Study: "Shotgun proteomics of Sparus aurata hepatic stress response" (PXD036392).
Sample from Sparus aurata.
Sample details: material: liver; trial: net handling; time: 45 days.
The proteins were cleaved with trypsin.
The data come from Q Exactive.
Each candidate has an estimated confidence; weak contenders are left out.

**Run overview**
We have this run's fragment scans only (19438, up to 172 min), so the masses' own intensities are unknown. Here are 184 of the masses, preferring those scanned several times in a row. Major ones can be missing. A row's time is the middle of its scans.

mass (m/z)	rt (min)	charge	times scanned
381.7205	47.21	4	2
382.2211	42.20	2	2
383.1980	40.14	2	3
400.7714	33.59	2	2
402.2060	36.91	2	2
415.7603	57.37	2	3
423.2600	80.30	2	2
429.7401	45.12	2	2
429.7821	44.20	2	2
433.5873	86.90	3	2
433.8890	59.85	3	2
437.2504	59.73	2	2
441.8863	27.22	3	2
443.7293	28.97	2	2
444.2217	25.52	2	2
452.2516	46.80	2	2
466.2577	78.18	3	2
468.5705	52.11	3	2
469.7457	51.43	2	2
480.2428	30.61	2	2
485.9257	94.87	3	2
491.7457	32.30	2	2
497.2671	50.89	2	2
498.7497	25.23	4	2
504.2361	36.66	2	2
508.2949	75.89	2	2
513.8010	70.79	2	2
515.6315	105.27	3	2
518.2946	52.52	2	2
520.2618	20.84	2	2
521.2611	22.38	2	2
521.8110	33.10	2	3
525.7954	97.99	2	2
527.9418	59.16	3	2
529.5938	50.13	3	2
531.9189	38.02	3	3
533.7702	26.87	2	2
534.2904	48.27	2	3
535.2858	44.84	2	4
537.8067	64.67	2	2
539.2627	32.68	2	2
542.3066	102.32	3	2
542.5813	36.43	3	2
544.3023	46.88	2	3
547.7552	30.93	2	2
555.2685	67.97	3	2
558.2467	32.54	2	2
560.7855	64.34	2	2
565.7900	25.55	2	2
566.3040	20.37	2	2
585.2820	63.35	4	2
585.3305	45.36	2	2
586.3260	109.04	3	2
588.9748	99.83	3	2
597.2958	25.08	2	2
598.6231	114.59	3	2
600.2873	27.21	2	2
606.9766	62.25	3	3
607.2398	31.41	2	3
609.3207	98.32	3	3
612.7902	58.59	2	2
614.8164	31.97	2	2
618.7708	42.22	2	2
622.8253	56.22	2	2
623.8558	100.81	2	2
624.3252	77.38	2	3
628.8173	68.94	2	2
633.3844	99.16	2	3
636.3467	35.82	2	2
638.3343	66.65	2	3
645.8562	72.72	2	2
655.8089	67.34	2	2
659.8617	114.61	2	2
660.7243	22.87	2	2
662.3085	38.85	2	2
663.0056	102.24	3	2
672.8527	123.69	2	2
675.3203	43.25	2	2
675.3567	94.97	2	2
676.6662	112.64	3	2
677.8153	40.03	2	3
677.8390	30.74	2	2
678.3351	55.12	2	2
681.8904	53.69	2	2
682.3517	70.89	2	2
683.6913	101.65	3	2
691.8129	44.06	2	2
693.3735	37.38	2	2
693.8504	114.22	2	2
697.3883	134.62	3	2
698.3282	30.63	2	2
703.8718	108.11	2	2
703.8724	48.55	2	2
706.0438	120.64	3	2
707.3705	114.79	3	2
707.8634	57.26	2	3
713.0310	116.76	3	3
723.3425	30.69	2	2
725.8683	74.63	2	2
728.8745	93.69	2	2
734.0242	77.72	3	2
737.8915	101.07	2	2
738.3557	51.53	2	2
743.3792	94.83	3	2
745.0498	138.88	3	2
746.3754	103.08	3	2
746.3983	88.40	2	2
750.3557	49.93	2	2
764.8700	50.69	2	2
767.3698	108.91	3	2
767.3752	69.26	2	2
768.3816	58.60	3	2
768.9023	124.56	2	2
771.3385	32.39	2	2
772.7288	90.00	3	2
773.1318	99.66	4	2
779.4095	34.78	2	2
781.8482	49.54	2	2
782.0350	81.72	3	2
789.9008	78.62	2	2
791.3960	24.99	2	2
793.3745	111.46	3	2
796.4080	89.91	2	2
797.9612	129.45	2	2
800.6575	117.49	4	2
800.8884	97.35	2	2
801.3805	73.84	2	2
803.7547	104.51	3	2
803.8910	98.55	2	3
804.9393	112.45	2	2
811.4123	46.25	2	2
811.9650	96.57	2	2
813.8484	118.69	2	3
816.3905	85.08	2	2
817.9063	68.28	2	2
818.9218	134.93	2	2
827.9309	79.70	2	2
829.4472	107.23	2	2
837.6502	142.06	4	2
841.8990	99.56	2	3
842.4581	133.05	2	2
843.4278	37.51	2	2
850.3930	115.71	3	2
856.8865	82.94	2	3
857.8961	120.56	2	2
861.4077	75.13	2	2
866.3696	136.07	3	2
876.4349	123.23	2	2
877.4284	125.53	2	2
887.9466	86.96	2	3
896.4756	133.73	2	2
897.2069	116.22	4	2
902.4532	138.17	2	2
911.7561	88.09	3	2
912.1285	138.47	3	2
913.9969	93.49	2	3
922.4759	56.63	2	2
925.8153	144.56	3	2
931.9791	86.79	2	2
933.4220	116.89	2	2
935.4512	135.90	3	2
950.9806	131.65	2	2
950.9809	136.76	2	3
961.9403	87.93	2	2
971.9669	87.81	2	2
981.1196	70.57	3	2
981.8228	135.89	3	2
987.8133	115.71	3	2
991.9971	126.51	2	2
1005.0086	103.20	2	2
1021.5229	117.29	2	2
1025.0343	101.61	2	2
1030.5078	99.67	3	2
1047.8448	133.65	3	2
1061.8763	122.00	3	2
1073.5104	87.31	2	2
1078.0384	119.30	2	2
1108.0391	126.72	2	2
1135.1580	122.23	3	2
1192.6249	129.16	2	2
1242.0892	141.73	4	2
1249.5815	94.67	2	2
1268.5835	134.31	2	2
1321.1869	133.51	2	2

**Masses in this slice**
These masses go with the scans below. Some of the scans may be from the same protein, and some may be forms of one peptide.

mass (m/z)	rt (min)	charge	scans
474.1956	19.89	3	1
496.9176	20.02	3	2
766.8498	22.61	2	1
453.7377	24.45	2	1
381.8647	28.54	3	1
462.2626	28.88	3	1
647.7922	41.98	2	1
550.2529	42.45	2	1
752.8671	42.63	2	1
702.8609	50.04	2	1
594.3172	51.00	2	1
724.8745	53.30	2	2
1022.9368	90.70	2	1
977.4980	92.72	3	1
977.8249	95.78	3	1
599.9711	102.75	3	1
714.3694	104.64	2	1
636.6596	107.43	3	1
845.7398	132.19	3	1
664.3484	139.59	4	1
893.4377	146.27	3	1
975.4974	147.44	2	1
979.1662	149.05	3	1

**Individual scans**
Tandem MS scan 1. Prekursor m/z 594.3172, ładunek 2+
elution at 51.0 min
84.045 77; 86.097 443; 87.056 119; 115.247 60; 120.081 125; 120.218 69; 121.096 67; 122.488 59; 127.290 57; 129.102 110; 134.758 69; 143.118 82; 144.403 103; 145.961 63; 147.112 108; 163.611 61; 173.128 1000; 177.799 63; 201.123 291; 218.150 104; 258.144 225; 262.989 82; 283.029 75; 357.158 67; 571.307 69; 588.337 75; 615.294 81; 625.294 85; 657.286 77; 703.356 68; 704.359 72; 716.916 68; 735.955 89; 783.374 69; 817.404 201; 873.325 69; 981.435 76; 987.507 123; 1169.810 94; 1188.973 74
Candidate sequences: {"SLGLNDQEIAK": "99%"}
Marked peaks:
- a2, 173.128
- imm L/I, 86.097
- b2, 201.123
- b3, 258.144
- y7, 817.404
- y9, 987.507
- imm N, 87.056
- y1-H2O, 129.102
- y1, 147.112
- y2, 218.150
- imm E-H2O, 84.045
- y5, 588.337
- y5-NH3, 571.307
- y6, 703.356

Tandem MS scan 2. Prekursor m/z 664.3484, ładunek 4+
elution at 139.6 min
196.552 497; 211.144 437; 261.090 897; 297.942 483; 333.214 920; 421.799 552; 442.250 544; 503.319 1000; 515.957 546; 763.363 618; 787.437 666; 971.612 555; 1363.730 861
Candidate sequences: {"VAMEMLFTGTPISSHDALLHGLVSK": "60%", "anything else": "40%"}
Marked peaks:
- y5, 503.319
- y3, 333.214
- internal ME, 261.090
- y13, 1363.730
- y15^2, 787.437
- internal PI, 211.144

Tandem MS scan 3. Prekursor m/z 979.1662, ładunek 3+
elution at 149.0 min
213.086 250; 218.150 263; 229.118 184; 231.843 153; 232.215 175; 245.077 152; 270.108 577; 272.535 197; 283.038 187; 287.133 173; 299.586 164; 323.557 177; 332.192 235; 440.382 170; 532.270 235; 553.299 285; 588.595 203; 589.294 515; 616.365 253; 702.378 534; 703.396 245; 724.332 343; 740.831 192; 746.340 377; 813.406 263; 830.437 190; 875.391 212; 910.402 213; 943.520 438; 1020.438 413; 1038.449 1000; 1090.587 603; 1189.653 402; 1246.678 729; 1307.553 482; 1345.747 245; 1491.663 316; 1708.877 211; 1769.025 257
Candidate sequences: {"YPSFGEAASQPDGLAVVGVFLQIGAENAK": "98%"}
Marked peaks:
- b10, 1038.449
- y12, 1246.678
- y10, 1090.587
- internal PDG, 270.108
- y7, 702.378
- y6, 589.294
- b13, 1307.553
- y9, 943.520
- b10-H2O, 1020.438
- y11, 1189.653
- b15, 1491.663
- internal PDGLAV, 553.299
- y8-NH3, 813.406
- y2, 218.150
- internal PD, 213.086
- y13, 1345.747
- y5, 532.270
- y3, 332.192
- y8, 830.437
- internal ASQ, 287.133

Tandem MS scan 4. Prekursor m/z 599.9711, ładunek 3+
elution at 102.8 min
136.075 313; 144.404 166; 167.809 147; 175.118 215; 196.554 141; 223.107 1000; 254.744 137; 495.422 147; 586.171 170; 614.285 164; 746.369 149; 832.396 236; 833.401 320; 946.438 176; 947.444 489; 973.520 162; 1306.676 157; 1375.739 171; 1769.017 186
Candidate sequences: {"QSTSRWSNVFGGKSTR": "55%", "anything else": "45%"}
Marked peaks:
- b8, 947.444
- b7, 833.401
- y1, 175.118
- b6, 746.369

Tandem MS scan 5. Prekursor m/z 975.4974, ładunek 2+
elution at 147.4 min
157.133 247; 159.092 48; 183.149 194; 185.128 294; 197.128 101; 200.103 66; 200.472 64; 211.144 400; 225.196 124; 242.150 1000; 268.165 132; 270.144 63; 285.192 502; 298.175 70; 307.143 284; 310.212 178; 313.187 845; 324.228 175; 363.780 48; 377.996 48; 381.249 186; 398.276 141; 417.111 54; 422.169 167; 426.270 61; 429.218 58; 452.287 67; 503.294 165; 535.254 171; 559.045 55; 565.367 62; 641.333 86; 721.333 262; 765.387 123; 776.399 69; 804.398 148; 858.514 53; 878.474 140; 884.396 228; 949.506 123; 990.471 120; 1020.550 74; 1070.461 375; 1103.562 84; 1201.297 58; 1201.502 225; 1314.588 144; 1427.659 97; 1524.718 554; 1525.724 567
Candidate sequences: {"AIGALPLLMGEYWIDC(+57.02)K": "99%"}
Marked peaks:
- b3, 242.150
- b4, 313.187
- y12 iso1, 1525.724
- y12, 1524.718
- a4, 285.192
- internal LP, 211.144
- y8, 1070.461
- b2, 185.128
- y2, 307.143
- y5, 721.333
- a2, 157.133
- y6, 884.396
- y9, 1201.502
- internal LP-CO, 183.149
- internal LPL, 324.228
- y4, 535.254
- y3, 422.169
- y10, 1314.588
- a5, 398.276
- y11, 1427.659
- internal PLLMGE, 641.333
- b5, 426.270
- imm W, 159.092

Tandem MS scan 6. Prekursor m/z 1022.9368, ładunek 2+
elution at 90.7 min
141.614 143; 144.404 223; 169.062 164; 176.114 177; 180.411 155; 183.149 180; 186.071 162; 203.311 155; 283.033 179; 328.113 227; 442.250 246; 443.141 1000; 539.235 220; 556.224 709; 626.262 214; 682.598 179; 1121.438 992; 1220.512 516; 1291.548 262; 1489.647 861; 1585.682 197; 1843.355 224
Candidate sequences: {"LPDDDPTAVSC(+57.02)TFSC(+57.02)TMK": "90%"}
Marked peaks:
- internal PDDD, 443.141
- y9, 1121.438
- y13, 1489.647
- b5, 556.224
- y10, 1220.512
- y11, 1291.548
- internal PDD, 328.113
- y4, 539.235
- y5, 626.262
- a2, 183.149

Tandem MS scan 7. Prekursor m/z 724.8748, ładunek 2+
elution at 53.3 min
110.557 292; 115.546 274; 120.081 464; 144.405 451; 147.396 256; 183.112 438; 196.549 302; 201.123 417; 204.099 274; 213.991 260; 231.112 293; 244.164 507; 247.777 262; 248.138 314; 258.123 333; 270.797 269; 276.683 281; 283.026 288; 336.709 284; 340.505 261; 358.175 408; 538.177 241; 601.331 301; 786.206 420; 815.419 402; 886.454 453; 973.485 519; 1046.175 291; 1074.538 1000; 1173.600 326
Candidate sequences: {"QFVTSADVVSGNPK": "99%"}
Marked peaks:
- y11, 1074.538
- y10, 973.485
- y2, 244.164
- imm F, 120.081
- y9, 886.454
- internal VT-H2O, 183.112
- internal VT, 201.123
- b3-NH3, 358.175
- y8, 815.419
- b2-H2O, 258.123
- y12, 1173.600
- a2, 248.138
- y6, 601.331

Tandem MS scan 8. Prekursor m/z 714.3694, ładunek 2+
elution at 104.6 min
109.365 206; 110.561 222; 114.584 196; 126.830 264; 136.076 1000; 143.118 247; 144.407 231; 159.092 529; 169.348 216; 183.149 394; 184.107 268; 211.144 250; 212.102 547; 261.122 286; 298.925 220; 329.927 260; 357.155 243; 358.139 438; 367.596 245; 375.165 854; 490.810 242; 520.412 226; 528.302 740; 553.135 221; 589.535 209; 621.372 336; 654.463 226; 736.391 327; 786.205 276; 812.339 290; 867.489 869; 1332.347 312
Candidate sequences: {"NPYWPNKPIADL": "90%"}
Marked peaks:
- imm Y, 136.076
- y8, 867.489
- b3, 375.165
- y5, 528.302
- b2, 212.102
- imm W, 159.092
- b3-NH3, 358.139
- internal PI-CO, 183.149
- internal PNKPIA, 621.372
- internal PY, 261.122
- a2, 184.107
- internal PI, 211.144
- b3-H2O, 357.155

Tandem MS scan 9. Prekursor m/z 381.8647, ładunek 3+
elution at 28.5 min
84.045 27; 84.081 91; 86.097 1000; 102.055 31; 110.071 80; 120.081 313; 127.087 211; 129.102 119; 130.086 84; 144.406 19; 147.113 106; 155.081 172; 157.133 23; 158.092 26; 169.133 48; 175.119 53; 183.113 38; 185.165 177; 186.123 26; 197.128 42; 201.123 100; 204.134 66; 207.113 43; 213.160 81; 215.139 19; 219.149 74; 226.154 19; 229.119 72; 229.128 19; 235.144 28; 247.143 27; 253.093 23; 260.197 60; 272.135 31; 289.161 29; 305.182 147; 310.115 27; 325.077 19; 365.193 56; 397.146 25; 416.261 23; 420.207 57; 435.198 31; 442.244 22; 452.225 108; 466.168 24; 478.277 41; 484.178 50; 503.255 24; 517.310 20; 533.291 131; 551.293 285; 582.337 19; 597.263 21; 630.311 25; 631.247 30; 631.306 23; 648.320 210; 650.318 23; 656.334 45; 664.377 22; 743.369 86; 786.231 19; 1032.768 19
Candidate sequences: {"GPVFSSGHDLK": "99%"}
Marked peaks:
- imm L/I, 86.097
- imm F, 120.081
- y5-H2O, 551.293
- a2, 127.087
- b2, 155.081
- y1-H2O, 129.102
- y1, 147.113
- internal DL-CO, 201.123
- imm K-NH3, 84.081
- y7, 743.369
- y1-NH3, 130.086
- imm H, 110.071
- internal VF-CO, 219.149
- internal DL, 229.119
- y2, 260.197
- internal PV-CO, 169.133
- y6, 656.334
- internal PV, 197.128
- internal VF, 247.143
- internal GHD, 310.115
- internal SGHD, 397.146
- internal HD, 253.093
- a3, 226.154

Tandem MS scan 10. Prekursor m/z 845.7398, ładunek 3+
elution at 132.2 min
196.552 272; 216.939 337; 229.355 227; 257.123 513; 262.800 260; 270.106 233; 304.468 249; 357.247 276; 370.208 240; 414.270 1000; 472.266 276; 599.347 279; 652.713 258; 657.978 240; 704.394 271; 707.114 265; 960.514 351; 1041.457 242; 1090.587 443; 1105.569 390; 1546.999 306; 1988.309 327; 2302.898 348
Candidate sequences: {"AANLYSC(+57.02)HPDADFLDFVNAPIGK": "60%", "anything else": "40%"}
Marked peaks:
- y4, 414.270
- b3, 257.123
- y9, 960.514
- y6, 599.347
- b4, 370.208

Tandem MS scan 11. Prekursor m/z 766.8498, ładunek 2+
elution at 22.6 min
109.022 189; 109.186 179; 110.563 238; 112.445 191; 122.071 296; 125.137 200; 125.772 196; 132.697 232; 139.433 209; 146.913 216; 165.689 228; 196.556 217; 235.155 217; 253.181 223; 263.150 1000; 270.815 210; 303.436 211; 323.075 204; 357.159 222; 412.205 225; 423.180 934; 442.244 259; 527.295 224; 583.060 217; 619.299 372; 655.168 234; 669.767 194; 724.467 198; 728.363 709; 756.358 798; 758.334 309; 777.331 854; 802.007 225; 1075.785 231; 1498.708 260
Candidate sequences: {"NC(+57.02)LQNFDLSEHR": "60%", "anything else": "40%"}
Marked peaks:
- b6, 777.331
- y6, 756.358
- precursor-NH3^2, 758.334

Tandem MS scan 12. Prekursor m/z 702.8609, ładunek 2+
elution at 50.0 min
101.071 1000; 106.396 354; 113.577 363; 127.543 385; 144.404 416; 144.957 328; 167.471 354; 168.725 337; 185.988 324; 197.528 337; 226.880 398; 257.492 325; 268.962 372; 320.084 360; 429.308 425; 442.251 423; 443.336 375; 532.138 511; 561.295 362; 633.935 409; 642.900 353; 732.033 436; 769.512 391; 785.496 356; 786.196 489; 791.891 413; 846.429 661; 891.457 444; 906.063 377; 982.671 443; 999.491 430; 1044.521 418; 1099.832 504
Candidate sequences: not identified

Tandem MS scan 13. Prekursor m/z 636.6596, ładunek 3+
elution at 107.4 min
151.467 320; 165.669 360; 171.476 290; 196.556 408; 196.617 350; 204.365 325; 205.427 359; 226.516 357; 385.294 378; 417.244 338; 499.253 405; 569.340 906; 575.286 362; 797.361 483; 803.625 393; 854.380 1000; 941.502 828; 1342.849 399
Candidate sequences: {"RLALDVGSELGC(+57.02)SDFIR": "90%"}
Marked peaks:
- y7, 854.380
- b5, 569.340
- b9, 941.502
- y6, 797.361

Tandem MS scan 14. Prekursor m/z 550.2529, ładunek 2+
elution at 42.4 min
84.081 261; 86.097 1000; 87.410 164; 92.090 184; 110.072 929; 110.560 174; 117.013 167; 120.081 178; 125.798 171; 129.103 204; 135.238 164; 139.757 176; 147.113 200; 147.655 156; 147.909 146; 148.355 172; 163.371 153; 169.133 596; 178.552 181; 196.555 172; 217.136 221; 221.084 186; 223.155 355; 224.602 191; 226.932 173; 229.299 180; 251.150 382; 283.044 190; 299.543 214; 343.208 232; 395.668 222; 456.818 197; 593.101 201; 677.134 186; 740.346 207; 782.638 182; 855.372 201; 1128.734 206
Candidate sequences: {"IMDSETFEK": "75%", "anything else": "25%"}
Marked peaks:
- imm L/I, 86.097
- imm K-NH3, 84.081
- a2, 217.136
- y6, 740.346
- y1-H2O, 129.103
- y7, 855.372
- y1, 147.113
- imm F, 120.081

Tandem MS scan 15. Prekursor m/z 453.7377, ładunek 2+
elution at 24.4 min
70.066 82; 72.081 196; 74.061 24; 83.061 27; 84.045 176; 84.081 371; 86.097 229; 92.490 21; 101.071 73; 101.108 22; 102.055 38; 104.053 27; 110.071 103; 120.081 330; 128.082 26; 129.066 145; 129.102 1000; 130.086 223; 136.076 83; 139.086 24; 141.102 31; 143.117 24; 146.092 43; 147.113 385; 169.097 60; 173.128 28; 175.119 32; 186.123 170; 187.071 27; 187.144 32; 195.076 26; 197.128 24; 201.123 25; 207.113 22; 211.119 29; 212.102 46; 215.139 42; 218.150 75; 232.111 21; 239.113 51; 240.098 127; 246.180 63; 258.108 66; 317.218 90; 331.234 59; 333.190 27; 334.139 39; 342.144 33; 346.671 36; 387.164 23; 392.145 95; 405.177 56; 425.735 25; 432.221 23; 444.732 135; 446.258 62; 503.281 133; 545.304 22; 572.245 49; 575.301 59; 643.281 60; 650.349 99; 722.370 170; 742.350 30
Candidate sequences: {"QQFGEAVK": "99%"}
Marked peaks:
- y1-H2O, 129.102
- y1, 147.113
- imm K-NH3, 84.081
- imm F, 120.081
- y1-NH3, 130.086
- imm V, 72.081
- imm E-H2O, 84.045
- precursor-H2O^2, 444.732
- y5, 503.281
- b2-NH3, 240.098
- y6, 650.349
- y3, 317.218
- a1, 101.071
- internal GEA, 258.108
- y2, 246.180
- y4, 446.258
- b6-H2O, 643.281
- internal FGEA, 405.177
- b2-H2O, 239.113
- b5-H2O, 572.245
- internal FGE, 334.139
- imm E, 102.055
- b7-H2O, 742.350
- b3-NH3, 387.164
- imm K, 101.108

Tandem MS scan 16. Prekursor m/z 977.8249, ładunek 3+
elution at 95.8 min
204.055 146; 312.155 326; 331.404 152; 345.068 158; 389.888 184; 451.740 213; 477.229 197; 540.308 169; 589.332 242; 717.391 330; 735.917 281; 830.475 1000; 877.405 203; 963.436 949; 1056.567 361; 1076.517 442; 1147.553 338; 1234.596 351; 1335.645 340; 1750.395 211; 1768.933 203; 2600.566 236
Candidate sequences: {"KFQ(+0.98)ALQIPEPVDTQTSAISAQEAESNK": "80%", "anything else": "20%"}
Marked peaks:
- b7, 830.475
- y9, 963.436
- y10, 1076.517
- b9, 1056.567
- y12, 1234.596
- y13, 1335.645
- y11, 1147.553
- b6, 717.391
- internal PVD, 312.155
- b5, 589.332
- y4, 477.229

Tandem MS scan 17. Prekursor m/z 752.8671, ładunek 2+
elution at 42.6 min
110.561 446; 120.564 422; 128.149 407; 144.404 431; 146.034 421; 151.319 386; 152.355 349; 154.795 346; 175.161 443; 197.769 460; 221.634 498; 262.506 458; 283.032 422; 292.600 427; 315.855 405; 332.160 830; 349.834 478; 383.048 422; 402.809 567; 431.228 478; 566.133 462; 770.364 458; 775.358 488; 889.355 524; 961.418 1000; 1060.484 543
Candidate sequences: {"IPAYVGEANQDAEK": "60%", "anything else": "40%"}
Marked peaks:
- y9, 961.418
- y10, 1060.484
- y7, 775.358

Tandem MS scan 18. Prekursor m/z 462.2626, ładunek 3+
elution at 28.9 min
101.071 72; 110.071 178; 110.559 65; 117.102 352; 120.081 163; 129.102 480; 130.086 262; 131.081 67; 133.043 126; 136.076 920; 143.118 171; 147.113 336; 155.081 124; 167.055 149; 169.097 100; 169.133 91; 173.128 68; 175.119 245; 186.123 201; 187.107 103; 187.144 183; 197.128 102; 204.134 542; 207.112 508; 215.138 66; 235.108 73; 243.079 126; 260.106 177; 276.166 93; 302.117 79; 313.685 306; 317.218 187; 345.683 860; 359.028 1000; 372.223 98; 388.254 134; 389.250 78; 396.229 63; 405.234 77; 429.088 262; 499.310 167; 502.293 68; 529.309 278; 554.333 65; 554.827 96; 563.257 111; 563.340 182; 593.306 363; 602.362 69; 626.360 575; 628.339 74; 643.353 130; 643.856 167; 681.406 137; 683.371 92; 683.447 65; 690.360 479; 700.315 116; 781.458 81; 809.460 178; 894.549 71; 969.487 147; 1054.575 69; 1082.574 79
Candidate sequences: {"VC(+57.02)QASRPVVALGK": "99%"}
Marked peaks:
- y2, 204.134
- y1-H2O, 129.102
- y1, 147.113
- y1-NH3, 130.086
- y2-H2O, 186.123
- y3, 317.218
- y11^2, 563.340
- b2, 260.106
- y12^2 iso1, 643.856
- y10^2, 499.310
- y4, 388.254
- y12^2, 643.353
- imm C(cam), 133.043
- y2-NH3, 187.107
- y11-NH3^2, 554.827
- imm Q, 101.071
- y11-H2O^2, 554.333
- y7, 683.447

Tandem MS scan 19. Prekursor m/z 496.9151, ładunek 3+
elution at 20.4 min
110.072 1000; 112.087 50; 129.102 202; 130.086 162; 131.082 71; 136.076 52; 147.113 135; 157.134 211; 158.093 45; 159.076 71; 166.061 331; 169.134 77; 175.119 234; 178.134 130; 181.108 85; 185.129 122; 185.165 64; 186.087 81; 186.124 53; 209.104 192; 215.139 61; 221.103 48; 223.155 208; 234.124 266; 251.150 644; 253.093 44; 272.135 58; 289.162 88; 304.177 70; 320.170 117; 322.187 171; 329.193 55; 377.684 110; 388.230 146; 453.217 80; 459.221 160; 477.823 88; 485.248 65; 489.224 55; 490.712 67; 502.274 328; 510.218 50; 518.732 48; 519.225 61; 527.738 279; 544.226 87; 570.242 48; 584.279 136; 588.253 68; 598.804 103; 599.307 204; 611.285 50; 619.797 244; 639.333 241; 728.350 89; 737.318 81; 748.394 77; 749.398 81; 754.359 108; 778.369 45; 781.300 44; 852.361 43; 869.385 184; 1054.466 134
Candidate sequences: {"LHALGQDDHNVNR": "99%"}
Marked peaks:
- imm H, 110.072
- b2, 251.150
- y4, 502.274
- y9^2, 527.738
- y11^2, 619.797
- y5, 639.333
- y1, 175.119
- internal AL-CO, 157.134
- a2, 223.155
- internal HA, 209.104
- y7, 869.385
- b3, 322.187
- y12^3, 459.221
- y3, 388.230
- y10^2, 584.279
- y9, 1054.466
- internal AL, 185.129
- y5^2, 320.170
- y6^2, 377.684
- y6, 754.359
- y2, 289.162
- internal HA-CO, 181.108
- internal GQ, 186.087
- b3-H2O, 304.177
- y8-NH3^2, 490.712
- y4-NH3, 485.248
- y9-NH3^2, 519.225
- y2-NH3, 272.135
- imm R-NH3, 112.087
- y11-NH3^2, 611.285
- y9-H2O^2, 518.732
- y1-NH3, 158.093
- internal DH, 253.093
- y7-NH3, 852.361

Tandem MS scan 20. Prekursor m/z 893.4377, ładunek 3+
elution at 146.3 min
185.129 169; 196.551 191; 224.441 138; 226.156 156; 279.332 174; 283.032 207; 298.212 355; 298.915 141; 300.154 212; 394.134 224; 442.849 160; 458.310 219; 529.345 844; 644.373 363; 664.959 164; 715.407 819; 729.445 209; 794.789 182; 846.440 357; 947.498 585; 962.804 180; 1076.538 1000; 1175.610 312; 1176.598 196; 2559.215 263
Candidate sequences: {"LALADAGDTVEDANFVETMADAGILR": "90%"}
Marked peaks:
- y10, 1076.538
- y5, 529.345
- y7, 715.407
- y9, 947.498
- y6, 644.373
- y8, 846.440
- b3, 298.212
- y11, 1175.610
- y4, 458.310
- internal LAD, 300.154
- b2, 185.129

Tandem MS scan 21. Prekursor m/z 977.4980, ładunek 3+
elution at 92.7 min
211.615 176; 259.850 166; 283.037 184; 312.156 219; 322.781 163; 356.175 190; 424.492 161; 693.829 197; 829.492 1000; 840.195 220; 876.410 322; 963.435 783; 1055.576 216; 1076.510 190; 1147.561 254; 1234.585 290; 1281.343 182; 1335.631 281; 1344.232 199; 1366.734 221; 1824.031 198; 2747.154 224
Candidate sequences: {"KFQALQIPEPVDTQTSAISAQEAESNK": "90%"}
Marked peaks:
- b7, 829.492
- y9, 963.435
- y8, 876.410
- y12, 1234.585
- y13, 1335.631
- y11, 1147.561
- b12, 1366.734
- internal PVD, 312.156
- b9, 1055.576
- y10, 1076.510

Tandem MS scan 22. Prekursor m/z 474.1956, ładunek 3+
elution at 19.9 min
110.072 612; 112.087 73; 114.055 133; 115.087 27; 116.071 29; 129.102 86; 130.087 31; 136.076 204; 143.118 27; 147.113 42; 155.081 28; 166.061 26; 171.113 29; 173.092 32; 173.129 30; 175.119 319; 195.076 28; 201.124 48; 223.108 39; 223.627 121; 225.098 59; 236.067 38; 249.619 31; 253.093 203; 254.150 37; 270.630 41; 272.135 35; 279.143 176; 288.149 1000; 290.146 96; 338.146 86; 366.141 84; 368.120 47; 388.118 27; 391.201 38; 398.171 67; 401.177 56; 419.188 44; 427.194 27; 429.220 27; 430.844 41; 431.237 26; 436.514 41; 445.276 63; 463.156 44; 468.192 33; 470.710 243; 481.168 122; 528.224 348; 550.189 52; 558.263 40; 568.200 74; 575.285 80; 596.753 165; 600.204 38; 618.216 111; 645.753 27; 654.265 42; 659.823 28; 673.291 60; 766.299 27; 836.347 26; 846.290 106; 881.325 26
Candidate sequences: {"(+42.01)-ADHDSYDERDR": "99%"}
Marked peaks:
- y4^2, 288.149
- imm H, 110.072
- y8^2, 528.224
- y1, 175.119
- y7^2, 470.710
- imm Y, 136.076
- internal DH, 253.093
- y4-H2O^2, 279.143
- y9^2, 596.753
- b1, 114.055
- b4, 481.168
- y3^2, 223.627
- b7, 846.290
- y2, 290.146
- a3, 338.146
- b3, 366.141
- y4, 575.285
- b5, 568.200
- imm R-NH3, 112.087
- y9^3, 398.171
- y5-NH3, 673.291
- internal DH-CO, 225.098
- internal DER, 401.177
- b5-H2O, 550.189
- internal DHD, 368.120
- b4-H2O, 463.156
- y10^2, 654.265
- y10^3, 436.514
- y4-NH3, 558.263
- y2-H2O, 272.135
- precursor-H2O^3, 468.192
- y10-NH3^2, 645.753
- y3-NH3, 429.220
- y6^2, 427.194
- y6-NH3, 836.347

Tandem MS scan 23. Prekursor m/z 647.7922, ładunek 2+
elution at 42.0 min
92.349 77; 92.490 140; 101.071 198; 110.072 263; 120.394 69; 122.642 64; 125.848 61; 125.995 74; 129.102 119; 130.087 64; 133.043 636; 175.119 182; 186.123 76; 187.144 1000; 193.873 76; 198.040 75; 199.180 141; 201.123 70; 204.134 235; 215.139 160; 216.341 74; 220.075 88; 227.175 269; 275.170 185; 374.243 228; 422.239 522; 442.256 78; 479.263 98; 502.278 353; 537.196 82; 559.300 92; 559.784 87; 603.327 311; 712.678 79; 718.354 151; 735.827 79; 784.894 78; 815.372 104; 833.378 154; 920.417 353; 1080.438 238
Candidate sequences: {"TLC(+57.02)SDDTPMVR": "99%"}
Marked peaks:
- a2, 187.144
- imm C(cam), 133.043
- y4, 502.278
- y8, 920.417
- y5, 603.327
- y9, 1080.438
- y1, 175.119
- b2, 215.139
- y7, 833.378
- y6, 718.354
- y7-H2O, 815.372

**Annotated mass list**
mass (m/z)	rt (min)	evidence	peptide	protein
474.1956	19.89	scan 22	(+42.01)-ADHDSYDERDR	EIF4H
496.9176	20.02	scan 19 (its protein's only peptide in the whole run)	LHALGQDDHNVNR	EBPL (rests on one peptide)
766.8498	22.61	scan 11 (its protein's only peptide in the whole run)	NC(+57.02)LQNFDLSEHR (uncertain)	MYO5C, if the peptide is right (rests on one peptide)
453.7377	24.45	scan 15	QQFGEAVK	napsa
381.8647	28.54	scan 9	GPVFSSGHDLK	ECHDC3
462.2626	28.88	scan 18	VC(+57.02)QASRPVVALGK	ECHDC3
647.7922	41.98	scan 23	TLC(+57.02)SDDTPMVR	PPP2R1B
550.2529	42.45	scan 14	IMDSETFEK (uncertain)	ZMPSTE24, if the peptide is right
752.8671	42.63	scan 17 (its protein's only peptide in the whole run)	IPAYVGEANQDAEK (uncertain)	DNAJC22, if the peptide is right (rests on one peptide)
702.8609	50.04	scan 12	not assigned	-
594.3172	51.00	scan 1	SLGLNDQEIAK	LARS1
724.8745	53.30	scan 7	QFVTSADVVSGNPK	PLS3
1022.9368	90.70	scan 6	LPDDDPTAVSC(+57.02)TFSC(+57.02)TMK	COPG2
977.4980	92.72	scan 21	KFQALQIPEPVDTQTSAISAQEAESNK	ATP synthase subunit d, mitochondrial (A0A671TY78)
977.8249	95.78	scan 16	KFQ(+0.98)ALQIPEPVDTQTSAISAQEAESNK (uncertain)	ATP synthase subunit d, mitochondrial (A0A671TY78), if the peptide is right
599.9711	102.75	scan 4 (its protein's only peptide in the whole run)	QSTSRWSNVFGGKSTR (uncertain)	B30.2/SPRY domain-containing protein (A0A671WWY8), if the peptide is right (rests on one peptide)
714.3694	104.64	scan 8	NPYWPNKPIADL	ATP synthase subunit d, mitochondrial (A0A671TY78)
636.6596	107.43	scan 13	RLALDVGSELGC(+57.02)SDFIR	pnp4b
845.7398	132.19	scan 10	AANLYSC(+57.02)HPDADFLDFVNAPIGK (uncertain)	ADHFE1, if the peptide is right
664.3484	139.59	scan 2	VAMEMLFTGTPISSHDALLHGLVSK (uncertain)	ECHDC3, if the peptide is right
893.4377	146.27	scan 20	LALADAGDTVEDANFVETMADAGILR	LARS1
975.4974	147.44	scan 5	AIGALPLLMGEYWIDC(+57.02)K	napsa
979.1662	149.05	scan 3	YPSFGEAASQPDGLAVVGVFLQIGAENAK	Carbonic anhydrase (A0A671WE83)

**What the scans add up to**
- Scans 1 and 20: 2 peptides of Leucine--tRNA ligase, cytoplasmic (LARS1, A0A671UWT6). These scans cover residues 166-176 and 751-776 of its 1186 residues.
- Scans 5 and 15: 2 peptides of Cathepsin D-like (napsa, A0A671WI31). These scans cover residues 164-171 and 301-317 of its 397 residues.
- Scans 8 and 21: 2 peptides of ATP synthase subunit d, mitochondrial (LOC115584057, A0A671TY78). These scans cover residues 96-122 and 173-184 of its 184 residues. Scan 16 may belong here too.
- Scans 9 and 18: 2 peptides of Enoyl-CoA hydratase domain-containing protein 3, mitochondrial (ECHDC3, A0A671XYS3). These scans cover residues 89-99 and 229-241 of its 296 residues. Scan 2 may belong here too.